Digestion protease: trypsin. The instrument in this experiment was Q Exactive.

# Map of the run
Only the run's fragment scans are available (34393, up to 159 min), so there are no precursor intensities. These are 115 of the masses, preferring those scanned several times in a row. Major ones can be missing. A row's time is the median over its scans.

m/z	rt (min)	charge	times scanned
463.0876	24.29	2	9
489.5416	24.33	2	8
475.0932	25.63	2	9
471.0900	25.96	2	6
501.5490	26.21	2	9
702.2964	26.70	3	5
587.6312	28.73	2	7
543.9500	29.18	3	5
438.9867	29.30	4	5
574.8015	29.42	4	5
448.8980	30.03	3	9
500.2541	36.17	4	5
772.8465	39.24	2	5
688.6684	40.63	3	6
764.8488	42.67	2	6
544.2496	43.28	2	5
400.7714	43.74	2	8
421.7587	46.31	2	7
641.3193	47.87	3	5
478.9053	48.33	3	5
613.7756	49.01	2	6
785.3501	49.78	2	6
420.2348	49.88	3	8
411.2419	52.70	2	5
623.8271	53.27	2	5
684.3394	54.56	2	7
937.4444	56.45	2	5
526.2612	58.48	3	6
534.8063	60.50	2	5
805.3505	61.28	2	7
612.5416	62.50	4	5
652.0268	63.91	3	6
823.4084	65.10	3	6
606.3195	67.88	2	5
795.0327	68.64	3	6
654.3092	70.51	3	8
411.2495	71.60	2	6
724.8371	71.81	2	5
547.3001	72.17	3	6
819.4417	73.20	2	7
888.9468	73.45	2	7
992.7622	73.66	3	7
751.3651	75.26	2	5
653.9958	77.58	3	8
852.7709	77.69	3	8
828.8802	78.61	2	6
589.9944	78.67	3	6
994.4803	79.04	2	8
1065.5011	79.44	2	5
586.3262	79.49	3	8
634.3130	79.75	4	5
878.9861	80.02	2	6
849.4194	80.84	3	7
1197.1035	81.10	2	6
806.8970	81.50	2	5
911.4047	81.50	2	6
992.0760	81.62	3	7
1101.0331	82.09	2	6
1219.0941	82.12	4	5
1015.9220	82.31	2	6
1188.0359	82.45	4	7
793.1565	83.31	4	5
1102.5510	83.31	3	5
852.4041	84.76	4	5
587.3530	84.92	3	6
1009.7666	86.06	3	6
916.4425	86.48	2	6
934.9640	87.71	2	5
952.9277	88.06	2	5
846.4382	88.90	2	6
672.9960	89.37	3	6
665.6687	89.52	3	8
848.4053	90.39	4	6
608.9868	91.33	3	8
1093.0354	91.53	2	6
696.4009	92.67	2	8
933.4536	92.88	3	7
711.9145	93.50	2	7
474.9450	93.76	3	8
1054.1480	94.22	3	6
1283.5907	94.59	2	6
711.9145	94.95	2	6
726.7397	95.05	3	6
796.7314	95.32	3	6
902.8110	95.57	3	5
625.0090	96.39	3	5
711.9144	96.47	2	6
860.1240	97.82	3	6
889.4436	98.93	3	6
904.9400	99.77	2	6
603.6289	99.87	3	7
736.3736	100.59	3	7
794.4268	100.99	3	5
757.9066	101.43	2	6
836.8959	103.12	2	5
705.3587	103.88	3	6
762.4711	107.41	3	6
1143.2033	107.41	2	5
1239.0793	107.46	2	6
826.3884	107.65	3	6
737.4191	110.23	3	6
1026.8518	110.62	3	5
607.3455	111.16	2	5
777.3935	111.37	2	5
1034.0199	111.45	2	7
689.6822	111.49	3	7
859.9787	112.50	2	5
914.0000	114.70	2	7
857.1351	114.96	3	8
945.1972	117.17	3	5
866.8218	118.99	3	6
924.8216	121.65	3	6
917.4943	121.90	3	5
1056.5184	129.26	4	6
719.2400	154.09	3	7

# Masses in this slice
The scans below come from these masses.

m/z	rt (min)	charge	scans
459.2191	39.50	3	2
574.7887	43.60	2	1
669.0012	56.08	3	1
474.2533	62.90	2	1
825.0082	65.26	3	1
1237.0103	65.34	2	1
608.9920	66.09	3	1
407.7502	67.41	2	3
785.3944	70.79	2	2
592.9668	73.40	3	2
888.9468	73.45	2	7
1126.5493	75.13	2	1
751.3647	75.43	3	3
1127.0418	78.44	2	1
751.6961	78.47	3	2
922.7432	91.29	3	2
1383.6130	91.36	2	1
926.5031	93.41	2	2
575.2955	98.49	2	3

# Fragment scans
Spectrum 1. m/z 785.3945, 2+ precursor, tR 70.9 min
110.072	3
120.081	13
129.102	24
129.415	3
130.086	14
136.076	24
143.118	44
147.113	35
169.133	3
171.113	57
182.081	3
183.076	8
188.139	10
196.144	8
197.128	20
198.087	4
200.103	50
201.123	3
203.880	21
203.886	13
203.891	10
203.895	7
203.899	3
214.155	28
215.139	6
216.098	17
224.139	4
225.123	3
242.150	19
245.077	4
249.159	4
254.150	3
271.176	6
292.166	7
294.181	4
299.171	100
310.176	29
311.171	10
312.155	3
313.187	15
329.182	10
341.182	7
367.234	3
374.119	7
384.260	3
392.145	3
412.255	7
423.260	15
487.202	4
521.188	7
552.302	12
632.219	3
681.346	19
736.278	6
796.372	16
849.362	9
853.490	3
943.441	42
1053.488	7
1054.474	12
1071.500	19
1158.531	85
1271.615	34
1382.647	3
Proposed peptide: VAQLSQFDEELYK (very high, 99%)
Identified fragments:
110.072	3	?
120.081	13	imm(F)
129.102	24	y1-H2O
129.415	3	?
130.086	14	y1-NH3
136.076	24	imm(Y)
143.118	44	a2
147.113	35	y1
169.133	3	?
171.113	57	b2
182.081	3	?
183.076	8	?
188.139	10	?
196.144	8	?
197.128	20	?
198.087	4	internal SQ-H2O
200.103	50	internal AQ
201.123	3	internal LS
203.880	21	?
203.886	13	?
203.891	10	?
203.895	7	?
203.899	3	?
214.155	28	internal QL-CO
215.139	6	?
216.098	17	internal SQ
224.139	4	?
225.123	3	?
242.150	19	internal QL
245.077	4	internal DE
249.159	4	?
254.150	3	?
271.176	6	a3
292.166	7	y2-H2O
294.181	4	?
299.171	100	b3
310.176	29	y2
311.171	10	internal QLS-H2O
312.155	3	?
313.187	15	internal AQL
329.182	10	internal QLS
341.182	7	?
367.234	3	?
374.119	7	internal DEE
384.260	3	a4
392.145	3	internal FDE
412.255	7	b4
423.260	15	y3
487.202	4	internal DEEL
521.188	7	internal FDEE
552.302	12	y4
632.219	3	?
681.346	19	y5
736.278	6	?
796.372	16	y6
849.362	9	?
853.490	3	?
943.441	42	y7
1053.488	7	y8-H2O
1054.474	12	y8-NH3
1071.500	19	y8
1158.531	85	y9
1271.615	34	y10
1382.647	3	y11-NH3

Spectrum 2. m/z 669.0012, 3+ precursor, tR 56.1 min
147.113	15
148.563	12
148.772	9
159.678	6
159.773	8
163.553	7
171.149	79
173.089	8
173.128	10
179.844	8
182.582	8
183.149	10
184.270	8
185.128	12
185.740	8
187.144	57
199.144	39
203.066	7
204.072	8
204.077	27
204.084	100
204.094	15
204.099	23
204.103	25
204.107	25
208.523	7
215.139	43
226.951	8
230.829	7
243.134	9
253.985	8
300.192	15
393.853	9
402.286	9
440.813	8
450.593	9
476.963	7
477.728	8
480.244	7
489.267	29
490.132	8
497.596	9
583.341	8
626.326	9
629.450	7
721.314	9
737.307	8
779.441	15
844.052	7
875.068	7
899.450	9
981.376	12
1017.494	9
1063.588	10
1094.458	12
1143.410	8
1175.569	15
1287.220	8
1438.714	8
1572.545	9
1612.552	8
Proposed peptide: VVTLSDSQGTIYDHGGLDK (high, 90%)
Identified fragments:
147.113	15	y1
148.563	12	?
148.772	9	?
159.678	6	?
159.773	8	?
163.553	7	?
171.149	79	a2
173.089	8	?
173.128	10	?
179.844	8	?
182.582	8	?
183.149	10	?
184.270	8	?
185.128	12	?
185.740	8	?
187.144	57	?
199.144	39	b2
203.066	7	?
204.072	8	?
204.077	27	?
204.084	100	?
204.094	15	?
204.099	23	?
204.103	25	?
204.107	25	?
208.523	7	?
215.139	43	?
226.951	8	?
230.829	7	?
243.134	9	?
253.985	8	?
300.192	15	b3
393.853	9	?
402.286	9	?
440.813	8	?
450.593	9	?
476.963	7	?
477.728	8	?
480.244	7	?
489.267	29	y5
490.132	8	?
497.596	9	?
583.341	8	?
626.326	9	y6
629.450	7	?
721.314	9	?
737.307	8	?
779.441	15	?
844.052	7	?
875.068	7	?
899.450	9	?
981.376	12	?
1017.494	9	y9
1063.588	10	?
1094.458	12	?
1143.410	8	?
1175.569	15	y11
1287.220	8	?
1438.714	8	?
1572.545	9	?
1612.552	8	?

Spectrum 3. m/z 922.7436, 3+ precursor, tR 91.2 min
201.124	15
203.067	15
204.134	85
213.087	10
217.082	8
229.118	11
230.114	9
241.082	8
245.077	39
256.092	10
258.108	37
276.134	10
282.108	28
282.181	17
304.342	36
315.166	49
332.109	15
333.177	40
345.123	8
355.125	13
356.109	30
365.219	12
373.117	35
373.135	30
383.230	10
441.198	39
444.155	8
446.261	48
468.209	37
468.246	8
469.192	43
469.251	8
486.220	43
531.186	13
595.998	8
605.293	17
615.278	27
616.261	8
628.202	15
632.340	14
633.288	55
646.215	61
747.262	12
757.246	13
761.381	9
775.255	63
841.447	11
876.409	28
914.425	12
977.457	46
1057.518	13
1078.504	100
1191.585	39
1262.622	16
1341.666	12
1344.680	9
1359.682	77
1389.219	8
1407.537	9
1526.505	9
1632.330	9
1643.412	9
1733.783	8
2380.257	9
Proposed peptide: QEDLFPDC[Carbamidomethyl]ASDEPALTTDEWLEGK (very high, 99%)
Identified fragments:
201.124	15	internal DL-CO
203.067	15	internal SD
204.134	85	y2
213.087	10	internal PD
217.082	8	internal TD
229.118	11	internal DL
230.114	9	a2
241.082	8	b2-NH3
245.077	39	internal ED
256.092	10	?
258.108	37	b2
276.134	10	?
282.108	28	?
282.181	17	internal PAL
304.342	36	?
315.166	49	y3-H2O
332.109	15	internal SDE
333.177	40	y3
345.123	8	?
355.125	13	b3-H2O
356.109	30	b3-NH3
365.219	12	?
373.117	35	internal PDC[Carbamidomethyl]
373.135	30	b3
383.230	10	internal PALT
441.198	39	?
444.155	8	internal PDC[Carbamidomethyl]A
446.261	48	y4
468.209	37	b4-H2O
468.246	8	?
469.192	43	b4-NH3
469.251	8	?
486.220	43	b4
531.186	13	internal PDC[Carbamidomethyl]AS
595.998	8	?
605.293	17	a5
615.278	27	b5-H2O
616.261	8	b5-NH3
628.202	15	?
632.340	14	y5
633.288	55	b5
646.215	61	internal PDC[Carbamidomethyl]ASD
747.262	12	?
757.246	13	?
761.381	9	y6
775.255	63	?
841.447	11	?
876.409	28	y7
914.425	12	?
977.457	46	y8
1057.518	13	?
1078.504	100	y9
1191.585	39	y10
1262.622	16	y11
1341.666	12	y12-H2O
1344.680	9	?
1359.682	77	y12
1389.219	8	?
1407.537	9	b12
1526.505	9	?
1632.330	9	?
1643.412	9	?
1733.783	8	?
2380.257	9	?

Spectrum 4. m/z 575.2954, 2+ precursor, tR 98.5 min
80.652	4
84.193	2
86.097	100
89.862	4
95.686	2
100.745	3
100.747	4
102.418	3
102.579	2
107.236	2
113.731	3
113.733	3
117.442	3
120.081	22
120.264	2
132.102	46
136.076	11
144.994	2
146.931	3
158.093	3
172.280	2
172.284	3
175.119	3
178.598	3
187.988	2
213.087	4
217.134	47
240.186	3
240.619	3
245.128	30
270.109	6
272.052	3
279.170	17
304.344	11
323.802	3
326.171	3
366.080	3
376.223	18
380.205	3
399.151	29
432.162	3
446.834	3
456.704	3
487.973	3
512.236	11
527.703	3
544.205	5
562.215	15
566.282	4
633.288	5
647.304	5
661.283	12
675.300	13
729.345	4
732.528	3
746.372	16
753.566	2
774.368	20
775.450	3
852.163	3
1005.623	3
Proposed peptide: LPDGEYVPFL (very high, 99%)
Identified fragments:
80.652	4	?
84.193	2	?
86.097	100	imm(L/I)
89.862	4	?
95.686	2	?
100.745	3	?
100.747	4	?
102.418	3	?
102.579	2	?
107.236	2	?
113.731	3	?
113.733	3	?
117.442	3	?
120.081	22	imm(F)
120.264	2	?
132.102	46	y1
136.076	11	imm(Y)
144.994	2	?
146.931	3	?
158.093	3	?
172.280	2	?
172.284	3	?
175.119	3	?
178.598	3	?
187.988	2	?
213.087	4	internal PD
217.134	47	internal PF-CO
240.186	3	?
240.619	3	?
245.128	30	internal PF
270.109	6	internal PDG
272.052	3	?
279.170	17	y2
304.344	11	?
323.802	3	?
326.171	3	b3
366.080	3	?
376.223	18	y3
380.205	3	?
399.151	29	internal PDGE
432.162	3	?
446.834	3	?
456.704	3	?
487.973	3	?
512.236	11	b5
527.703	3	?
544.205	5	?
562.215	15	internal PDGEY
566.282	4	?
633.288	5	?
647.304	5	a6
661.283	12	internal PDGEYV
675.300	13	b6
729.345	4	?
732.528	3	?
746.372	16	a7
753.566	2	?
774.368	20	b7
775.450	3	?
852.163	3	?
1005.623	3	?

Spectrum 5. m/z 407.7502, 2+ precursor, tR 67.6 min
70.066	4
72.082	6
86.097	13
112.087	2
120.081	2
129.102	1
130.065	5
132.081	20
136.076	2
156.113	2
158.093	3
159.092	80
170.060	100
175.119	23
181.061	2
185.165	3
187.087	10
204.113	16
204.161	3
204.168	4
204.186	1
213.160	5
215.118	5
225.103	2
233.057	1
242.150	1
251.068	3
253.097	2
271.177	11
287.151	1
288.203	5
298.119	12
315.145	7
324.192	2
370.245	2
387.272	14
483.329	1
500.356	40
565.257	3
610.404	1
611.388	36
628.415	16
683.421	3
Proposed peptide: WGALLVR (high, 85%) / WGALVLR (very low, 10%)
The peaks leave doubt about the order of one residue pair.
Identified fragments (best match):
70.066	4	?
72.082	6	imm(V)
86.097	13	imm(L/I)
112.087	2	imm(R-NH3)
120.081	2	?
129.102	1	?
130.065	5	?
132.081	20	?
136.076	2	?
156.113	2	?
158.093	3	y1-NH3
159.092	80	imm(W)
170.060	100	?
175.119	23	y1
181.061	2	?
185.165	3	internal LV-CO
187.087	10	?
204.113	16	?
204.161	3	?
204.168	4	?
204.186	1	?
213.160	5	internal LV
215.118	5	?
225.103	2	?
233.057	1	?
242.150	1	internal GAL
251.068	3	?
253.097	2	?
271.177	11	?
287.151	1	a3
288.203	5	?
298.119	12	?
315.145	7	b3
324.192	2	?
370.245	2	y3-NH3
387.272	14	y3
483.329	1	y4-NH3
500.356	40	y4
565.257	3	?
610.404	1	?
611.388	36	y6-NH3
628.415	16	y6
683.421	3	?

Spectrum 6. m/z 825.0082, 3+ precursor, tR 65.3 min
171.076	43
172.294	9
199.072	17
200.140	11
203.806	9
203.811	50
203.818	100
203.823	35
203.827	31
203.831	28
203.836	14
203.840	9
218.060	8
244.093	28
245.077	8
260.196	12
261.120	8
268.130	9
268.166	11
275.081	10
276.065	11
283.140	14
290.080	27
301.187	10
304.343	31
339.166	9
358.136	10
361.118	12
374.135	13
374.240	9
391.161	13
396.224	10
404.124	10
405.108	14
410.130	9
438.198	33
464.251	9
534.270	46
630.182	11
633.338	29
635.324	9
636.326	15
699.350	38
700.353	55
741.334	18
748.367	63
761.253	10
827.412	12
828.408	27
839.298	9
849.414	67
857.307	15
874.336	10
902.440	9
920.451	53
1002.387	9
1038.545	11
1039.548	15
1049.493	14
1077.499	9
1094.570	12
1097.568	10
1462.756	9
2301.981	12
Proposed peptide: GEGC[Carbamidomethyl]NENIQFDC[Carbamidomethyl]EATDVC[Carbamidomethyl]NLK (very high, 99%)
Identified fragments:
171.076	43	?
172.294	9	?
199.072	17	?
200.140	11	?
203.806	9	?
203.811	50	?
203.818	100	?
203.823	35	?
203.827	31	?
203.831	28	?
203.836	14	?
203.840	9	?
218.060	8	?
244.093	28	b3
245.077	8	?
260.196	12	y2
261.120	8	?
268.130	9	?
268.166	11	?
275.081	10	?
276.065	11	?
283.140	14	?
290.080	27	?
301.187	10	?
304.343	31	?
339.166	9	?
358.136	10	internal NEN
361.118	12	internal C[Carbamidomethyl]EA
374.135	13	?
374.240	9	y3
391.161	13	internal QFD
396.224	10	?
404.124	10	b4
405.108	14	internal DC[Carbamidomethyl]E
410.130	9	?
438.198	33	?
464.251	9	?
534.270	46	y4
630.182	11	b6-NH3
633.338	29	y5
635.324	9	?
636.326	15	?
699.350	38	?
700.353	55	?
741.334	18	?
748.367	63	y6
761.253	10	b7
827.412	12	?
828.408	27	?
839.298	9	?
849.414	67	y7
857.307	15	b8-NH3
874.336	10	b8
902.440	9	y8-H2O
920.451	53	y8
1002.387	9	b9
1038.545	11	?
1039.548	15	?
1049.493	14	y9
1077.499	9	?
1094.570	12	?
1097.568	10	?
1462.756	9	?
2301.981	12	?

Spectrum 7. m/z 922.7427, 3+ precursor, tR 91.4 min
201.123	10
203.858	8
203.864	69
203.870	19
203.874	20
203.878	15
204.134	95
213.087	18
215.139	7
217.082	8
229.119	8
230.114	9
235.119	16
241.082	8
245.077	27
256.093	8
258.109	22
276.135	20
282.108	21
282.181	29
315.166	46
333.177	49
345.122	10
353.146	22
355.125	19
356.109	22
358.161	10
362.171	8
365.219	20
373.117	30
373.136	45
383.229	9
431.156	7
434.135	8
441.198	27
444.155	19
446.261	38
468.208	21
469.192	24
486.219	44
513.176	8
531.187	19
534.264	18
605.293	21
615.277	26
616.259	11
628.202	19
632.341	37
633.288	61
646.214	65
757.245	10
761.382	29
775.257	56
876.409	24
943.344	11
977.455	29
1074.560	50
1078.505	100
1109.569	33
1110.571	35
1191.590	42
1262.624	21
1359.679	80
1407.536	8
Same precursor as scan 3 and at about the same time. Shared peaks include that scan's y5, y6, y7, y8, y9, y10, y11 and y12.
Proposed peptide: QEDLFPDC[Carbamidomethyl]ASDEPALTTDEWLEGK (very high, 99%)
Identified fragments:
201.123	10	internal DL-CO
203.858	8	?
203.864	69	?
203.870	19	?
203.874	20	?
203.878	15	?
204.134	95	y2
213.087	18	internal PD
215.139	7	internal LT
217.082	8	internal TD
229.119	8	internal DL
230.114	9	a2
235.119	16	?
241.082	8	b2-NH3
245.077	27	internal ED
256.093	8	?
258.109	22	b2
276.135	20	?
282.108	21	?
282.181	29	internal PAL
315.166	46	y3-H2O
333.177	49	y3
345.122	10	?
353.146	22	?
355.125	19	b3-H2O
356.109	22	b3-NH3
358.161	10	internal EDL
362.171	8	?
365.219	20	?
373.117	30	internal PDC[Carbamidomethyl]
373.136	45	b3
383.229	9	internal PALT
431.156	7	internal DEW
434.135	8	internal DC[Carbamidomethyl]AS
441.198	27	?
444.155	19	internal PDC[Carbamidomethyl]A
446.261	38	y4
468.208	21	b4-H2O
469.192	24	b4-NH3
486.219	44	b4
513.176	8	?
531.187	19	internal PDC[Carbamidomethyl]AS
534.264	18	?
605.293	21	a5
615.277	26	b5-H2O
616.259	11	b5-NH3
628.202	19	?
632.341	37	y5
633.288	61	b5
646.214	65	internal PDC[Carbamidomethyl]ASD
757.245	10	?
761.382	29	y6
775.257	56	?
876.409	24	y7
943.344	11	?
977.455	29	y8
1074.560	50	?
1078.505	100	y9
1109.569	33	?
1110.571	35	?
1191.590	42	y10
1262.624	21	y11
1359.679	80	y12
1407.536	8	b12

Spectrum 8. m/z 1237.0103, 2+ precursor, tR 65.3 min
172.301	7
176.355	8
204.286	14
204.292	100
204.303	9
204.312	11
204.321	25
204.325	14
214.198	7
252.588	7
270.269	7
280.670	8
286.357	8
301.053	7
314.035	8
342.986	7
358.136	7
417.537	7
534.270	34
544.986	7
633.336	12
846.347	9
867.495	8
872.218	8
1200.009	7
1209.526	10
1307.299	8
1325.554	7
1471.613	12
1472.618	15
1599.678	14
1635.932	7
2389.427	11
Proposed peptide: GEGC[Carbamidomethyl]NENIQFDC[Carbamidomethyl]EATDVC[Carbamidomethyl]NLK (high, 90%)
Identified fragments:
172.301	7	?
176.355	8	?
204.286	14	?
204.292	100	?
204.303	9	?
204.312	11	?
204.321	25	?
204.325	14	?
214.198	7	?
252.588	7	?
270.269	7	?
280.670	8	?
286.357	8	?
301.053	7	?
314.035	8	?
342.986	7	?
358.136	7	?
417.537	7	?
534.270	34	y4
544.986	7	?
633.336	12	y5
846.347	9	?
867.495	8	?
872.218	8	?
1200.009	7	?
1209.526	10	y10
1307.299	8	?
1325.554	7	?
1471.613	12	y12
1472.618	15	y12 13C
1599.678	14	y13
1635.932	7	?
2389.427	11	?

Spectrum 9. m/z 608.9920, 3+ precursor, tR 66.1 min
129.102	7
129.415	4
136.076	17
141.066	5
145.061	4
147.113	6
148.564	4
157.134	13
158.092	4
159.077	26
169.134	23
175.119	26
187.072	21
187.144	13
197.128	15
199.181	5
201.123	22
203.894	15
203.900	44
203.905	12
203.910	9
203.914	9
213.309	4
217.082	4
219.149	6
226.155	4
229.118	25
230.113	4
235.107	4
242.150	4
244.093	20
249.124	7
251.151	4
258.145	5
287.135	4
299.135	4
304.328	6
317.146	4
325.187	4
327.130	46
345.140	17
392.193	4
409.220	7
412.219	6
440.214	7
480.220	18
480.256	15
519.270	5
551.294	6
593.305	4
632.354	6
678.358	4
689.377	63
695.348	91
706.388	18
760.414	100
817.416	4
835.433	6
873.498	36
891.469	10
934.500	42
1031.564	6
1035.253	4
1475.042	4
Proposed peptide: VEILHNIDPVSGAAAYR (very high, 99%)
Identified fragments:
129.102	7	?
129.415	4	?
136.076	17	imm(Y)
141.066	5	?
145.061	4	?
147.113	6	?
148.564	4	?
157.134	13	?
158.092	4	y1-NH3
159.077	26	?
169.134	23	?
175.119	26	y1
187.072	21	?
187.144	13	?
197.128	15	?
199.181	5	?
201.123	22	a2
203.894	15	?
203.900	44	?
203.905	12	?
203.910	9	?
203.914	9	?
213.309	4	?
217.082	4	?
219.149	6	?
226.155	4	?
229.118	25	b2
230.113	4	?
235.107	4	?
242.150	4	?
244.093	20	?
249.124	7	?
251.151	4	?
258.145	5	?
287.135	4	internal SGAA
299.135	4	?
304.328	6	?
317.146	4	?
325.187	4	?
327.130	46	?
345.140	17	?
392.193	4	y3-NH3
409.220	7	y3
412.219	6	internal PVSGA
440.214	7	internal NIDP
480.220	18	internal HNID
480.256	15	y4
519.270	5	?
551.294	6	y5
593.305	4	?
632.354	6	?
678.358	4	?
689.377	63	?
695.348	91	y7
706.388	18	b6
760.414	100	?
817.416	4	b16-NH3++
835.433	6	?
873.498	36	?
891.469	10	y9
934.500	42	b8
1031.564	6	?
1035.253	4	?
1475.042	4	?

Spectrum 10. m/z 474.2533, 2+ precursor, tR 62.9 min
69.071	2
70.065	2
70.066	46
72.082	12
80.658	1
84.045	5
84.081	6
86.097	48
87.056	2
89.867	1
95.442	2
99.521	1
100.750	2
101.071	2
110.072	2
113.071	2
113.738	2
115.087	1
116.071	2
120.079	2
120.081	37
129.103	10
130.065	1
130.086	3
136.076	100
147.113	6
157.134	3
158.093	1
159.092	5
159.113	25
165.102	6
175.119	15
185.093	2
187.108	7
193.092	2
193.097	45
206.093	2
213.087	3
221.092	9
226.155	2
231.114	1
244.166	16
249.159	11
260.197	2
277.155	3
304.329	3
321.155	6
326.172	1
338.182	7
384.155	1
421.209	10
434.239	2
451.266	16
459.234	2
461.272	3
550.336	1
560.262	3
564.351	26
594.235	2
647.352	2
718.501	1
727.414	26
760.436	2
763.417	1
Proposed peptide: GYYLIYR (very high, 99%)
Identified fragments:
69.071	2	?
70.065	2	?
70.066	46	?
72.082	12	?
80.658	1	?
84.045	5	?
84.081	6	?
86.097	48	imm(L/I)
87.056	2	?
89.867	1	?
95.442	2	?
99.521	1	?
100.750	2	?
101.071	2	?
110.072	2	?
113.071	2	?
113.738	2	?
115.087	1	?
116.071	2	?
120.079	2	?
120.081	37	?
129.103	10	?
130.065	1	?
130.086	3	?
136.076	100	imm(Y)
147.113	6	?
157.134	3	?
158.093	1	y1-NH3
159.092	5	?
159.113	25	?
165.102	6	?
175.119	15	y1
185.093	2	?
187.108	7	?
193.092	2	?
193.097	45	a2
206.093	2	?
213.087	3	?
221.092	9	b2
226.155	2	?
231.114	1	?
244.166	16	?
249.159	11	internal YL-CO
260.197	2	?
277.155	3	internal YL
304.329	3	?
321.155	6	y2-NH3
326.172	1	?
338.182	7	y2
384.155	1	b3
421.209	10	?
434.239	2	y3-NH3
451.266	16	y3
459.234	2	?
461.272	3	?
550.336	1	?
560.262	3	?
564.351	26	y4
594.235	2	?
647.352	2	?
718.501	1	?
727.414	26	y5
760.436	2	?
763.417	1	?

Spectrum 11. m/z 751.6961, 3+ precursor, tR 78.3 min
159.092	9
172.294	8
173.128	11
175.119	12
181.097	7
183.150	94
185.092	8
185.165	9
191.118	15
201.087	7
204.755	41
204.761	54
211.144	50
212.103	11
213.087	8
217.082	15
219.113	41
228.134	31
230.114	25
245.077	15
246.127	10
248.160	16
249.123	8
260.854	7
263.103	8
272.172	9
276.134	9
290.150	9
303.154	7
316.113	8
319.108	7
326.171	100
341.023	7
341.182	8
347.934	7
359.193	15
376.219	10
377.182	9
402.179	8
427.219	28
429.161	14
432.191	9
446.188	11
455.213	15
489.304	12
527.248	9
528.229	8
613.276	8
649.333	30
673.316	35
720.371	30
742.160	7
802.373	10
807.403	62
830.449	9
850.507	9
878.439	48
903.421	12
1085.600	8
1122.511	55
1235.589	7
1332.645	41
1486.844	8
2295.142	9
Proposed peptide: QTTDVGAFTPLDQ[Deamidated]ASAC[Carbamidomethyl]LQTK (high, 95%)
Identified fragments:
159.092	9	?
172.294	8	?
173.128	11	?
175.119	12	?
181.097	7	?
183.150	94	?
185.092	8	?
185.165	9	?
191.118	15	?
201.087	7	?
204.755	41	?
204.761	54	?
211.144	50	?
212.103	11	b2-H2O
213.087	8	b2-NH3
217.082	15	?
219.113	41	?
228.134	31	internal VGA
230.114	25	b2
245.077	15	?
246.127	10	?
248.160	16	y2
249.123	8	?
260.854	7	?
263.103	8	?
272.172	9	?
276.134	9	internal GAF
290.150	9	?
303.154	7	?
316.113	8	internal DQ[Deamidated]A
319.108	7	internal SAC[Carbamidomethyl]
326.171	100	internal PLD
341.023	7	?
341.182	8	?
347.934	7	?
359.193	15	y3-NH3
376.219	10	y3
377.182	9	internal GAFT
402.179	8	internal C[Carbamidomethyl]LQ
427.219	28	internal TPLD
429.161	14	b4-NH3
432.191	9	internal SAC[Carbamidomethyl]L
446.188	11	b4
455.213	15	internal PLDQ[Deamidated]
489.304	12	y4
527.248	9	b5-H2O
528.229	8	b5-NH3
613.276	8	?
649.333	30	y5
673.316	35	b7
720.371	30	y6
742.160	7	?
802.373	10	b8-H2O
807.403	62	y7
830.449	9	?
850.507	9	?
878.439	48	y8
903.421	12	b9-H2O
1085.600	8	?
1122.511	55	y10
1235.589	7	y11
1332.645	41	y12
1486.844	8	?
2295.142	9	?

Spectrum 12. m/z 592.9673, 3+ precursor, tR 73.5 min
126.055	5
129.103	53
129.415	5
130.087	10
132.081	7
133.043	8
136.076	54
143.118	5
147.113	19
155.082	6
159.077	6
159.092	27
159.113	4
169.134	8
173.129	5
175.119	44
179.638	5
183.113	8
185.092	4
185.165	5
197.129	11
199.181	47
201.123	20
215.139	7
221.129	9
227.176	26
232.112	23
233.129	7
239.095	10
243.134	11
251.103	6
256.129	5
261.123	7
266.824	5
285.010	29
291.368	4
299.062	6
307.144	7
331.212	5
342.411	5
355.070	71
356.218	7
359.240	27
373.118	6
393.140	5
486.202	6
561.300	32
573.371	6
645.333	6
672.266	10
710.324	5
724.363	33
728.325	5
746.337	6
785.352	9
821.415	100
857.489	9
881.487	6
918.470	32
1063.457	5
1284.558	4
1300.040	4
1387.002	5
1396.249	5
Proposed peptide: LLEC[Carbamidomethyl]TELPPYSDAIR (very high, 99%)
Identified fragments:
126.055	5	?
129.103	53	?
129.415	5	?
130.087	10	?
132.081	7	?
133.043	8	imm(C(cam))
136.076	54	imm(Y)
143.118	5	?
147.113	19	?
155.082	6	?
159.077	6	?
159.092	27	?
159.113	4	?
169.134	8	?
173.129	5	?
175.119	44	y1
179.638	5	?
183.113	8	?
185.092	4	?
185.165	5	?
197.129	11	?
199.181	47	a2
201.123	20	?
215.139	7	internal LE-CO
221.129	9	?
227.176	26	b2
232.112	23	?
233.129	7	internal PY-CO
239.095	10	?
243.134	11	internal LE
251.103	6	internal YS
256.129	5	?
261.123	7	internal PY
266.824	5	?
285.010	29	?
291.368	4	?
299.062	6	?
307.144	7	?
331.212	5	?
342.411	5	?
355.070	71	?
356.218	7	b3
359.240	27	y3
373.118	6	?
393.140	5	?
486.202	6	?
561.300	32	y5
573.371	6	?
645.333	6	?
672.266	10	?
710.324	5	?
724.363	33	y6
728.325	5	b6-H2O
746.337	6	b6
785.352	9	?
821.415	100	y7
857.489	9	?
881.487	6	?
918.470	32	y8
1063.457	5	?
1284.558	4	?
1300.040	4	?
1387.002	5	?
1396.249	5	?

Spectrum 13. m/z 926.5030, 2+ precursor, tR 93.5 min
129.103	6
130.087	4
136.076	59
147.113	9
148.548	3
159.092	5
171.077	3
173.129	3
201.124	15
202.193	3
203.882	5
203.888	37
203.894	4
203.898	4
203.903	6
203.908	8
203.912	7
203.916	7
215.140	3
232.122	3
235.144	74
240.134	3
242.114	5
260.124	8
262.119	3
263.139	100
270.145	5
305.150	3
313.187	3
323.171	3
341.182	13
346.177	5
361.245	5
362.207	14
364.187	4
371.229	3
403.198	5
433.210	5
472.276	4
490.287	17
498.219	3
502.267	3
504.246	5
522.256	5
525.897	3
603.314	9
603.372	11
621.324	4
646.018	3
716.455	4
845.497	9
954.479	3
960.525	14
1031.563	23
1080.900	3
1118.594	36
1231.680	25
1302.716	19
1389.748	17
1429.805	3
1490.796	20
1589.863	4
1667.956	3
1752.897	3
Proposed peptide: VYVTSALSADELLETIK (very high, 99%)
Identified fragments:
129.103	6	y1-H2O
130.087	4	y1-NH3
136.076	59	imm(Y)
147.113	9	y1
148.548	3	?
159.092	5	?
171.077	3	?
173.129	3	internal VT-CO
201.124	15	internal VT
202.193	3	?
203.882	5	?
203.888	37	?
203.894	4	?
203.898	4	?
203.903	6	?
203.908	8	?
203.912	7	?
203.916	7	?
215.140	3	internal TI
232.122	3	?
235.144	74	a2
240.134	3	?
242.114	5	internal TSA-H2O
260.124	8	internal TSA
262.119	3	?
263.139	100	b2
270.145	5	?
305.150	3	?
313.187	3	?
323.171	3	?
341.182	13	?
346.177	5	internal YVT-H2O
361.245	5	y3
362.207	14	b3
364.187	4	internal YVT
371.229	3	?
403.198	5	?
433.210	5	?
472.276	4	y4-H2O
490.287	17	y4
498.219	3	?
502.267	3	?
504.246	5	?
522.256	5	?
525.897	3	?
603.314	9	b6-H2O
603.372	11	y5
621.324	4	b6
646.018	3	?
716.455	4	y6
845.497	9	y7
954.479	3	?
960.525	14	y8
1031.563	23	y9
1080.900	3	?
1118.594	36	y10
1231.680	25	y11
1302.716	19	y12
1389.748	17	y13
1429.805	3	?
1490.796	20	y14
1589.863	4	y15
1667.956	3	?
1752.897	3	?

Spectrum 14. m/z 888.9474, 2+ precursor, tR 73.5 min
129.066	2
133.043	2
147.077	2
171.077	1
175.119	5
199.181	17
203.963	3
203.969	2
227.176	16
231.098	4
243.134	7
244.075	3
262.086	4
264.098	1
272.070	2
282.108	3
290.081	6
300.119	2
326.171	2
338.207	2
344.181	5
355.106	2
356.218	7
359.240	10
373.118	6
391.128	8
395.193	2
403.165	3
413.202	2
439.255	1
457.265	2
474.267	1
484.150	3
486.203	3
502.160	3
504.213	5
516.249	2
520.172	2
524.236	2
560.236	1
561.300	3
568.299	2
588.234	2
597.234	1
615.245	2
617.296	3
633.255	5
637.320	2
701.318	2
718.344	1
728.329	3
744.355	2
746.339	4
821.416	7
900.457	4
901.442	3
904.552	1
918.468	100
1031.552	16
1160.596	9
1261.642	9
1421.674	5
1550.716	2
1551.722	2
Same neutral mass as scan 12, in a different charge state and at about the same time. Shared peaks include scan 12's b2, b3, b6, y1, y3, y5, y7 and y8.
Proposed peptide: LLEC[Carbamidomethyl]TELPPYSDAIR (very high, 99%)
Identified fragments:
129.066	2	?
133.043	2	imm(C(cam))
147.077	2	?
171.077	1	?
175.119	5	y1
199.181	17	a2
203.963	3	?
203.969	2	?
227.176	16	b2
231.098	4	internal TE
243.134	7	internal LE
244.075	3	internal C[Carbamidomethyl]T-H2O
262.086	4	internal C[Carbamidomethyl]T
264.098	1	?
272.070	2	internal EC[Carbamidomethyl]-H2O
282.108	3	?
290.081	6	internal EC[Carbamidomethyl]
300.119	2	?
326.171	2	internal TEL-H2O
338.207	2	b3-H2O
344.181	5	internal TEL
355.106	2	?
356.218	7	b3
359.240	10	y3
373.118	6	internal EC[Carbamidomethyl]T-H2O
391.128	8	internal EC[Carbamidomethyl]T
395.193	2	?
403.165	3	internal LEC[Carbamidomethyl]
413.202	2	?
439.255	1	?
457.265	2	?
474.267	1	y4
484.150	3	?
486.203	3	?
502.160	3	?
504.213	5	internal LEC[Carbamidomethyl]T
516.249	2	b4
520.172	2	internal EC[Carbamidomethyl]TE
524.236	2	?
560.236	1	internal PPYSD
561.300	3	y5
568.299	2	?
588.234	2	?
597.234	1	?
615.245	2	?
617.296	3	b5
633.255	5	?
637.320	2	?
701.318	2	?
718.344	1	a6
728.329	3	b6-H2O
744.355	2	?
746.339	4	b6
821.416	7	y7
900.457	4	y8-H2O
901.442	3	y8-NH3
904.552	1	?
918.468	100	y8
1031.552	16	y9
1160.596	9	y10
1261.642	9	y11
1421.674	5	y12
1550.716	2	y13
1551.722	2	y13 13C

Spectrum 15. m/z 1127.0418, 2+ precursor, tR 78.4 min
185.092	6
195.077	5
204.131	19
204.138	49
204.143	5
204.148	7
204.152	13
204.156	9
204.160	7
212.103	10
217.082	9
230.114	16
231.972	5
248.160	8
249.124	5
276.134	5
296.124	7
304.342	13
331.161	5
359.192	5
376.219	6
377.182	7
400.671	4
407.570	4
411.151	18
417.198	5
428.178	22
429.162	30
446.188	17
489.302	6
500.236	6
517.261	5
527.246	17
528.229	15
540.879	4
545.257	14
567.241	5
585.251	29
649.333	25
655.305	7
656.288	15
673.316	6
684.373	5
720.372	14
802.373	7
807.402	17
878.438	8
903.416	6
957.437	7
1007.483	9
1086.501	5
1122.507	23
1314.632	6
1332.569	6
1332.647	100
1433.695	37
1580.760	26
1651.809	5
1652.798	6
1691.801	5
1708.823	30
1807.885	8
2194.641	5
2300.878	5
The same neutral mass as scan 11, at another charge and at about the same time. Shared peaks include scan 11's y3, y4, y5, y6, y7, y8, y10 and y12.
Proposed peptide: QTTDVGAFTPLDQ[Deamidated]ASAC[Carbamidomethyl]LQTK (very high, 99%)
Identified fragments:
185.092	6	?
195.077	5	?
204.131	19	?
204.138	49	?
204.143	5	?
204.148	7	?
204.152	13	?
204.156	9	?
204.160	7	?
212.103	10	b2-H2O
217.082	9	internal TD
230.114	16	b2
231.972	5	?
248.160	8	y2
249.124	5	internal FT
276.134	5	internal GAF
296.124	7	?
304.342	13	?
331.161	5	b3
359.192	5	y3-NH3
376.219	6	y3
377.182	7	internal GAFT
400.671	4	?
407.570	4	?
411.151	18	?
417.198	5	internal TTDV
428.178	22	b4-H2O
429.162	30	b4-NH3
446.188	17	b4
489.302	6	y4
500.236	6	?
517.261	5	a5
527.246	17	b5-H2O
528.229	15	b5-NH3
540.879	4	?
545.257	14	b5
567.241	5	?
585.251	29	b6-NH3
649.333	25	y5
655.305	7	b7-H2O
656.288	15	b7-NH3
673.316	6	b7
684.373	5	?
720.372	14	y6
802.373	7	b8-H2O
807.402	17	y7
878.438	8	y8
903.416	6	b9-H2O
957.437	7	?
1007.483	9	y9
1086.501	5	?
1122.507	23	y10
1314.632	6	y12-H2O
1332.569	6	?
1332.647	100	y12
1433.695	37	y13
1580.760	26	y14
1651.809	5	y15
1652.798	6	y15 13C
1691.801	5	y16-NH3
1708.823	30	y16
1807.885	8	y17
2194.641	5	?
2300.878	5	?

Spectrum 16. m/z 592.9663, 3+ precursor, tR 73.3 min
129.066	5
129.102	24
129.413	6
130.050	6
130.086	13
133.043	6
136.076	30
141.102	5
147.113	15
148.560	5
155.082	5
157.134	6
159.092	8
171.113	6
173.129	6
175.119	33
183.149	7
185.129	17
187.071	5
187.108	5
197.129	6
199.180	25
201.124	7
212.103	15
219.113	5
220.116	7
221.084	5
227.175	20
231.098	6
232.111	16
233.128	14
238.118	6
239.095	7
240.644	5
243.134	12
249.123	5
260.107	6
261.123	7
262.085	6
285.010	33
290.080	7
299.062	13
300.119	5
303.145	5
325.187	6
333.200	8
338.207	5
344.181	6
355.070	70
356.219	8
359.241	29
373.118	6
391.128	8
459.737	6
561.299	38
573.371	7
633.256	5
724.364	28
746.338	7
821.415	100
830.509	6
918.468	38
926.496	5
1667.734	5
The same precursor as scan 12 and at about the same time. The peaks in common include scan 12's b3, b6, y1, y3, y5, y6, y7 and y8.
Proposed peptide: LLEC[Carbamidomethyl]TELPPYSDAIR (very high, 99%)
Identified fragments:
129.066	5	?
129.102	24	?
129.413	6	?
130.050	6	?
130.086	13	?
133.043	6	imm(C(cam))
136.076	30	imm(Y)
141.102	5	?
147.113	15	?
148.560	5	?
155.082	5	?
157.134	6	internal AI-CO
159.092	8	?
171.113	6	?
173.129	6	?
175.119	33	y1
183.149	7	?
185.129	17	internal AI
187.071	5	internal DA
187.108	5	?
197.129	6	?
199.180	25	a2
201.124	7	?
212.103	15	?
219.113	5	?
220.116	7	?
221.084	5	?
227.175	20	b2
231.098	6	internal TE
232.111	16	?
233.128	14	internal PY-CO
238.118	6	?
239.095	7	?
240.644	5	?
243.134	12	internal LE
249.123	5	?
260.107	6	?
261.123	7	internal PY
262.085	6	internal C[Carbamidomethyl]T
285.010	33	?
290.080	7	internal EC[Carbamidomethyl]
299.062	13	?
300.119	5	?
303.145	5	?
325.187	6	?
333.200	8	?
338.207	5	b3-H2O
344.181	6	internal TEL
355.070	70	?
356.219	8	b3
359.241	29	y3
373.118	6	internal EC[Carbamidomethyl]T-H2O
391.128	8	internal EC[Carbamidomethyl]T
459.737	6	y8++
561.299	38	y5
573.371	7	?
633.256	5	?
724.364	28	y6
746.338	7	b6
821.415	100	y7
830.509	6	?
918.468	38	y8
926.496	5	?
1667.734	5	?

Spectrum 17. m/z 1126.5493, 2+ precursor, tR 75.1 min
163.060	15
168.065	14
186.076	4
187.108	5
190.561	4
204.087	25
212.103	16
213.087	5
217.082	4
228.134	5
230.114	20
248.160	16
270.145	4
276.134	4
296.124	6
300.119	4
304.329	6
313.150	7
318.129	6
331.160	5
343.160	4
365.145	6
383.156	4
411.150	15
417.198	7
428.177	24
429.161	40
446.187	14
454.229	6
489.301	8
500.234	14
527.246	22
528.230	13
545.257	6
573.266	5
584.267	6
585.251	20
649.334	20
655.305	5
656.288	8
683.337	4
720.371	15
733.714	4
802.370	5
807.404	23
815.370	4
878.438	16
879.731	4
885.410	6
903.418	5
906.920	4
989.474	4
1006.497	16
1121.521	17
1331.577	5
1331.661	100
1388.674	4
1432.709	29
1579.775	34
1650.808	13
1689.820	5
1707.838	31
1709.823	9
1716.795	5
Against scan 11, the neutral mass is about 0.98 Da lighter. Recurring here: that scan's b2, b4, y2, y4, y5, y6, y7 and y8. Moved by the same mass: that scan's y10 to 1121.521, y12 to 1331.661.
Proposed peptide: QTTDVGAFTPLDQASAC[Carbamidomethyl]LQTK (very high, 99%)
Identified fragments:
163.060	15	?
168.065	14	?
186.076	4	?
187.108	5	?
190.561	4	?
204.087	25	?
212.103	16	b2-H2O
213.087	5	b2-NH3
217.082	4	internal TD
228.134	5	internal VGA
230.114	20	b2
248.160	16	y2
270.145	4	?
276.134	4	internal GAF
296.124	6	?
300.119	4	internal TTD-H2O
304.329	6	?
313.150	7	b3-H2O
318.129	6	internal TTD
331.160	5	b3
343.160	4	internal DVGA
365.145	6	?
383.156	4	?
411.150	15	?
417.198	7	internal TTDV
428.177	24	b4-H2O
429.161	40	b4-NH3
446.187	14	b4
454.229	6	internal PLDQ
489.301	8	y4
500.234	14	?
527.246	22	b5-H2O
528.230	13	b5-NH3
545.257	6	b5
573.266	5	?
584.267	6	b6-H2O
585.251	20	b6-NH3
649.334	20	y5
655.305	5	b7-H2O
656.288	8	b7-NH3
683.337	4	?
720.371	15	y6
733.714	4	?
802.370	5	b8-H2O
807.404	23	y7
815.370	4	?
878.438	16	y8
879.731	4	?
885.410	6	?
903.418	5	b9-H2O
906.920	4	?
989.474	4	y9-NH3
1006.497	16	y9
1121.521	17	y10
1331.577	5	?
1331.661	100	y12
1388.674	4	?
1432.709	29	y13
1579.775	34	y14
1650.808	13	y15
1689.820	5	y16-H2O
1707.838	31	y16
1709.823	9	?
1716.795	5	?

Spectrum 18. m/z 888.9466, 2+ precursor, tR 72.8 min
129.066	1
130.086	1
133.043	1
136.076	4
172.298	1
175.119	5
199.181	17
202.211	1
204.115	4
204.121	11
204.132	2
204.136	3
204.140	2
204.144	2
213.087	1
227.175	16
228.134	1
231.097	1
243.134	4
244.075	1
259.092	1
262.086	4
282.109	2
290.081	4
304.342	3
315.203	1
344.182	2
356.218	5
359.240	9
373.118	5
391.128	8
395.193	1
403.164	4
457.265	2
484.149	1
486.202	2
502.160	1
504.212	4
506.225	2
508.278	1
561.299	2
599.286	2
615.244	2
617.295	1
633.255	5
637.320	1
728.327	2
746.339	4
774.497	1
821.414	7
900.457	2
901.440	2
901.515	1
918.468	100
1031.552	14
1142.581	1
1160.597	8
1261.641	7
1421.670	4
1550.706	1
The same neutral mass as scan 12, at another charge. Shared peaks include that scan's b2, b3, b6, y1, y3, y5, y7 and y8.
Proposed peptide: LLEC[Carbamidomethyl]TELPPYSDAIR (very high, 99%)
Identified fragments:
129.066	1	?
130.086	1	?
133.043	1	imm(C(cam))
136.076	4	imm(Y)
172.298	1	?
175.119	5	y1
199.181	17	a2
202.211	1	?
204.115	4	?
204.121	11	?
204.132	2	?
204.136	3	?
204.140	2	?
204.144	2	?
213.087	1	internal TE-H2O
227.175	16	b2
228.134	1	?
231.097	1	internal TE
243.134	4	internal LE
244.075	1	internal C[Carbamidomethyl]T-H2O
259.092	1	?
262.086	4	internal C[Carbamidomethyl]T
282.109	2	?
290.081	4	internal EC[Carbamidomethyl]
304.342	3	?
315.203	1	?
344.182	2	internal TEL
356.218	5	b3
359.240	9	y3
373.118	5	internal EC[Carbamidomethyl]T-H2O
391.128	8	internal EC[Carbamidomethyl]T
395.193	1	?
403.164	4	internal LEC[Carbamidomethyl]
457.265	2	?
484.149	1	?
486.202	2	?
502.160	1	?
504.212	4	internal LEC[Carbamidomethyl]T
506.225	2	?
508.278	1	?
561.299	2	y5
599.286	2	b5-H2O
615.244	2	?
617.295	1	b5
633.255	5	?
637.320	1	?
728.327	2	b6-H2O
746.339	4	b6
774.497	1	?
821.414	7	y7
900.457	2	y8-H2O
901.440	2	y8-NH3
901.515	1	?
918.468	100	y8
1031.552	14	y9
1142.581	1	y10-H2O
1160.597	8	y10
1261.641	7	y11
1421.670	4	y12
1550.706	1	y13

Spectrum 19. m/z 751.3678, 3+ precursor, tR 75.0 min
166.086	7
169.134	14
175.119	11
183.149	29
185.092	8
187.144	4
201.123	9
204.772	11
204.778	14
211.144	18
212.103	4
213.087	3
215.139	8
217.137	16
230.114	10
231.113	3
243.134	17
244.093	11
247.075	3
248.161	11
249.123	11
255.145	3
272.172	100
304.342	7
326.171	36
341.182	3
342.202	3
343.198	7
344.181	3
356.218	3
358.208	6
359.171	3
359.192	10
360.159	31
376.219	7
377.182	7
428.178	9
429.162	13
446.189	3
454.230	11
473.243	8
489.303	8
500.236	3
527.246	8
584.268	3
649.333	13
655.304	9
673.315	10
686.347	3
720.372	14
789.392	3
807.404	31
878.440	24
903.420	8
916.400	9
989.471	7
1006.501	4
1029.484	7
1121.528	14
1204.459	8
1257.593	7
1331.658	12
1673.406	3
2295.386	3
The same neutral mass as scan 17, in a different charge state and at about the same time. Shared peaks include scan 17's y4, y5, y6, y7, y8, y9, y10 and y12.
Proposed peptide: QTTDVGAFTPLDQASAC[Carbamidomethyl]LQTK (very high, 99%)
Identified fragments:
166.086	7	?
169.134	14	?
175.119	11	?
183.149	29	?
185.092	8	?
187.144	4	?
201.123	9	?
204.772	11	?
204.778	14	?
211.144	18	?
212.103	4	b2-H2O
213.087	3	b2-NH3
215.139	8	?
217.137	16	?
230.114	10	b2
231.113	3	?
243.134	17	?
244.093	11	?
247.075	3	?
248.161	11	y2
249.123	11	?
255.145	3	?
272.172	100	?
304.342	7	?
326.171	36	internal PLD
341.182	3	?
342.202	3	?
343.198	7	internal LQT
344.181	3	?
356.218	3	?
358.208	6	y3-H2O
359.171	3	?
359.192	10	y3-NH3
360.159	31	?
376.219	7	y3
377.182	7	internal GAFT
428.178	9	b4-H2O
429.162	13	b4-NH3
446.189	3	b4
454.230	11	internal PLDQ
473.243	8	?
489.303	8	y4
500.236	3	?
527.246	8	b5-H2O
584.268	3	b6-H2O
649.333	13	y5
655.304	9	b7-H2O
673.315	10	b7
686.347	3	?
720.372	14	y6
789.392	3	y7-H2O
807.404	31	y7
878.440	24	y8
903.420	8	b9-H2O
916.400	9	?
989.471	7	y9-NH3
1006.501	4	y9
1029.484	7	?
1121.528	14	y10
1204.459	8	?
1257.593	7	?
1331.658	12	y12
1673.406	3	?
2295.386	3	?

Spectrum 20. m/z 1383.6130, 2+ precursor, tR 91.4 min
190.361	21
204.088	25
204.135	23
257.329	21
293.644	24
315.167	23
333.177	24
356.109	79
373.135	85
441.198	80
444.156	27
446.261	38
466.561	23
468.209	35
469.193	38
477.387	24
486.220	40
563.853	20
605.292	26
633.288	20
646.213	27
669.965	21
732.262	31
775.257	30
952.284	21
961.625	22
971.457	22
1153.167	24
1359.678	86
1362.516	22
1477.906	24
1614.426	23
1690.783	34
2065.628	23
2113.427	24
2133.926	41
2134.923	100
The same neutral mass as scan 3, in a different charge state and at about the same time. The peaks in common include that scan's b3, b4, b5, y2, y3, y4 and y12.
Proposed peptide: QEDLFPDC[Carbamidomethyl]ASDEPALTTDEWLEGK (high, 90%)
Identified fragments:
190.361	21	?
204.088	25	?
204.135	23	y2
257.329	21	?
293.644	24	?
315.167	23	y3-H2O
333.177	24	y3
356.109	79	b3-NH3
373.135	85	b3
441.198	80	?
444.156	27	internal PDC[Carbamidomethyl]A
446.261	38	y4
466.561	23	?
468.209	35	b4-H2O
469.193	38	b4-NH3
477.387	24	?
486.220	40	b4
563.853	20	?
605.292	26	a5
633.288	20	b5
646.213	27	internal PDC[Carbamidomethyl]ASD
669.965	21	?
732.262	31	?
775.257	30	?
952.284	21	?
961.625	22	?
971.457	22	?
1153.167	24	?
1359.678	86	y12
1362.516	22	?
1477.906	24	?
1614.426	23	?
1690.783	34	y15
2065.628	23	?
2113.427	24	?
2133.926	41	y19
2134.923	100	y19 13C

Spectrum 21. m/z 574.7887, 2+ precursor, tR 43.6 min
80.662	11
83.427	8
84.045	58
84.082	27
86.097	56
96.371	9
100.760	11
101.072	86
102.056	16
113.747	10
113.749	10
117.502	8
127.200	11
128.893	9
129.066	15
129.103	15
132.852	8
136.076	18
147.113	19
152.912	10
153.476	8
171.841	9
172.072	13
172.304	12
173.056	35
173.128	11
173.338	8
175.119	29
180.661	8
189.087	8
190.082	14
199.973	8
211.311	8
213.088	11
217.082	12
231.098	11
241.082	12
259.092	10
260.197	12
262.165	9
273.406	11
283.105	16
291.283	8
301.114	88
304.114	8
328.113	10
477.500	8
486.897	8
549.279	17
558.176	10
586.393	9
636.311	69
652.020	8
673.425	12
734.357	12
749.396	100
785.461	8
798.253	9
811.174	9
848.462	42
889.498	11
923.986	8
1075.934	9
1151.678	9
Proposed peptide: DGQVLSGGPYR (very high, 99%)
Identified fragments:
80.662	11	?
83.427	8	?
84.045	58	imm(Q-NH3)
84.082	27	?
86.097	56	imm(L/I)
96.371	9	?
100.760	11	?
101.072	86	imm(Q)
102.056	16	?
113.747	10	?
113.749	10	?
117.502	8	?
127.200	11	?
128.893	9	?
129.066	15	?
129.103	15	?
132.852	8	?
136.076	18	imm(Y)
147.113	19	?
152.912	10	?
153.476	8	?
171.841	9	?
172.072	13	?
172.304	12	?
173.056	35	b2
173.128	11	?
173.338	8	?
175.119	29	y1
180.661	8	?
189.087	8	?
190.082	14	?
199.973	8	?
211.311	8	?
213.088	11	?
217.082	12	?
231.098	11	?
241.082	12	?
259.092	10	?
260.197	12	?
262.165	9	?
273.406	11	?
283.105	16	b3-H2O
291.283	8	?
301.114	88	b3
304.114	8	?
328.113	10	?
477.500	8	?
486.897	8	?
549.279	17	y5
558.176	10	?
586.393	9	?
636.311	69	y6
652.020	8	?
673.425	12	?
734.357	12	?
749.396	100	y7
785.461	8	?
798.253	9	?
811.174	9	?
848.462	42	y8
889.498	11	?
923.986	8	?
1075.934	9	?
1151.678	9	?

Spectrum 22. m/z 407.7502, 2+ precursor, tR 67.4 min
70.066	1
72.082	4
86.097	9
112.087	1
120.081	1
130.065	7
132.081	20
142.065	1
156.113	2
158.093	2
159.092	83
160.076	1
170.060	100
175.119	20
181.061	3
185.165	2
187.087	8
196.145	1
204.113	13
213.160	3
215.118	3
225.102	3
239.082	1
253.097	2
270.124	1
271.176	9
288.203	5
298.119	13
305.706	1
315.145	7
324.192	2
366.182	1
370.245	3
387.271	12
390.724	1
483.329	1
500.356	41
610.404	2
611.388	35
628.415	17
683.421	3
Same precursor as scan 5 and at about the same time. The peaks in common include scan 5's b3, y1, y3, y4 and y6.
Proposed peptide: WGALLVR (moderate, 80%) / WGALVLR (very low, 15%)
The peaks leave doubt about the order of one residue pair.
Identified fragments (best match):
70.066	1	?
72.082	4	imm(V)
86.097	9	imm(L/I)
112.087	1	imm(R-NH3)
120.081	1	?
130.065	7	?
132.081	20	?
142.065	1	?
156.113	2	?
158.093	2	y1-NH3
159.092	83	imm(W)
160.076	1	?
170.060	100	?
175.119	20	y1
181.061	3	?
185.165	2	internal LV-CO
187.087	8	?
196.145	1	?
204.113	13	?
213.160	3	internal LV
215.118	3	?
225.102	3	?
239.082	1	?
253.097	2	?
270.124	1	?
271.176	9	?
288.203	5	?
298.119	13	?
305.706	1	?
315.145	7	b3
324.192	2	?
366.182	1	?
370.245	3	y3-NH3
387.271	12	y3
390.724	1	?
483.329	1	y4-NH3
500.356	41	y4
610.404	2	?
611.388	35	y6-NH3
628.415	17	y6
683.421	3	?

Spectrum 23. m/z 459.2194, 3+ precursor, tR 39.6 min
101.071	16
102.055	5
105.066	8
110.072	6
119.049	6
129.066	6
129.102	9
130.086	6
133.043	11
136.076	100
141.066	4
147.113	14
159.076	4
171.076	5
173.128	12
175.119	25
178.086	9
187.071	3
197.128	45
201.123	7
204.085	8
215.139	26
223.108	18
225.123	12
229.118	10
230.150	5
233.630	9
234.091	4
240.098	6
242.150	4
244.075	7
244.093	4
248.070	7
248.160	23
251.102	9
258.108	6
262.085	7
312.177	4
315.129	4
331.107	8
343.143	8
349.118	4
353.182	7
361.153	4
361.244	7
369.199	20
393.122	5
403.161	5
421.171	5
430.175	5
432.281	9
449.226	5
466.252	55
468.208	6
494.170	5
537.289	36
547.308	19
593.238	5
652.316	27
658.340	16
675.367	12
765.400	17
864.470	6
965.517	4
Proposed peptide: YSC[Carbamidomethyl]TVIDAPGHR (very high, 99%)
Identified fragments:
101.071	16	?
102.055	5	?
105.066	8	?
110.072	6	imm(H)
119.049	6	?
129.066	6	?
129.102	9	?
130.086	6	?
133.043	11	imm(C(cam))
136.076	100	imm(Y)
141.066	4	?
147.113	14	?
159.076	4	internal DA-CO
171.076	5	?
173.128	12	internal TV-CO
175.119	25	y1
178.086	9	?
187.071	3	internal DA
197.128	45	?
201.123	7	internal TV
204.085	8	?
215.139	26	?
223.108	18	a2
225.123	12	?
229.118	10	internal ID
230.150	5	?
233.630	9	y4++
234.091	4	internal C[Carbamidomethyl]T-CO
240.098	6	?
242.150	4	?
244.075	7	internal C[Carbamidomethyl]T-H2O
244.093	4	?
248.070	7	internal SC[Carbamidomethyl]
248.160	23	?
251.102	9	b2
258.108	6	?
262.085	7	internal C[Carbamidomethyl]T
312.177	4	y2
315.129	4	?
331.107	8	internal SC[Carbamidomethyl]T-H2O
343.143	8	internal C[Carbamidomethyl]TV-H2O
349.118	4	internal SC[Carbamidomethyl]T
353.182	7	?
361.153	4	internal C[Carbamidomethyl]TV
361.244	7	?
369.199	20	y3
393.122	5	b3-H2O
403.161	5	?
421.171	5	?
430.175	5	?
432.281	9	?
449.226	5	y4-NH3
466.252	55	y4
468.208	6	?
494.170	5	b4-H2O
537.289	36	y5
547.308	19	?
593.238	5	b5-H2O
652.316	27	y6
658.340	16	?
675.367	12	?
765.400	17	y7
864.470	6	y8
965.517	4	y9

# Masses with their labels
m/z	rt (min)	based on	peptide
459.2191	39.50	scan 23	YSC[Carbamidomethyl]TVIDAPGHR
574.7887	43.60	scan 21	DGQVLSGGPYR
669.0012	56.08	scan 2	VVTLSDSQGTIYDHGGLDK
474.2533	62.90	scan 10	GYYLIYR
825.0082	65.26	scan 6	GEGC[Carbamidomethyl]NENIQFDC[Carbamidomethyl]EATDVC[Carbamidomethyl]NLK
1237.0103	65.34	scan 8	GEGC[Carbamidomethyl]NENIQFDC[Carbamidomethyl]EATDVC[Carbamidomethyl]NLK
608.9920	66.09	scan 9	VEILHNIDPVSGAAAYR
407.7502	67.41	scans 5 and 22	WGALLVR
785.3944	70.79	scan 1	VAQLSQFDEELYK
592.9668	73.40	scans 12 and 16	LLEC[Carbamidomethyl]TELPPYSDAIR
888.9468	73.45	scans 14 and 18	LLEC[Carbamidomethyl]TELPPYSDAIR
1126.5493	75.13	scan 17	QTTDVGAFTPLDQASAC[Carbamidomethyl]LQTK
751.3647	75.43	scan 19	QTTDVGAFTPLDQASAC[Carbamidomethyl]LQTK
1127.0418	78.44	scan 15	QTTDVGAFTPLDQ[Deamidated]ASAC[Carbamidomethyl]LQTK
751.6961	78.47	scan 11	QTTDVGAFTPLDQ[Deamidated]ASAC[Carbamidomethyl]LQTK
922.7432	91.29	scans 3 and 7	QEDLFPDC[Carbamidomethyl]ASDEPALTTDEWLEGK
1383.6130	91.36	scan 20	QEDLFPDC[Carbamidomethyl]ASDEPALTTDEWLEGK
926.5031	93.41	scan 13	VYVTSALSADELLETIK
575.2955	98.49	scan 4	LPDGEYVPFL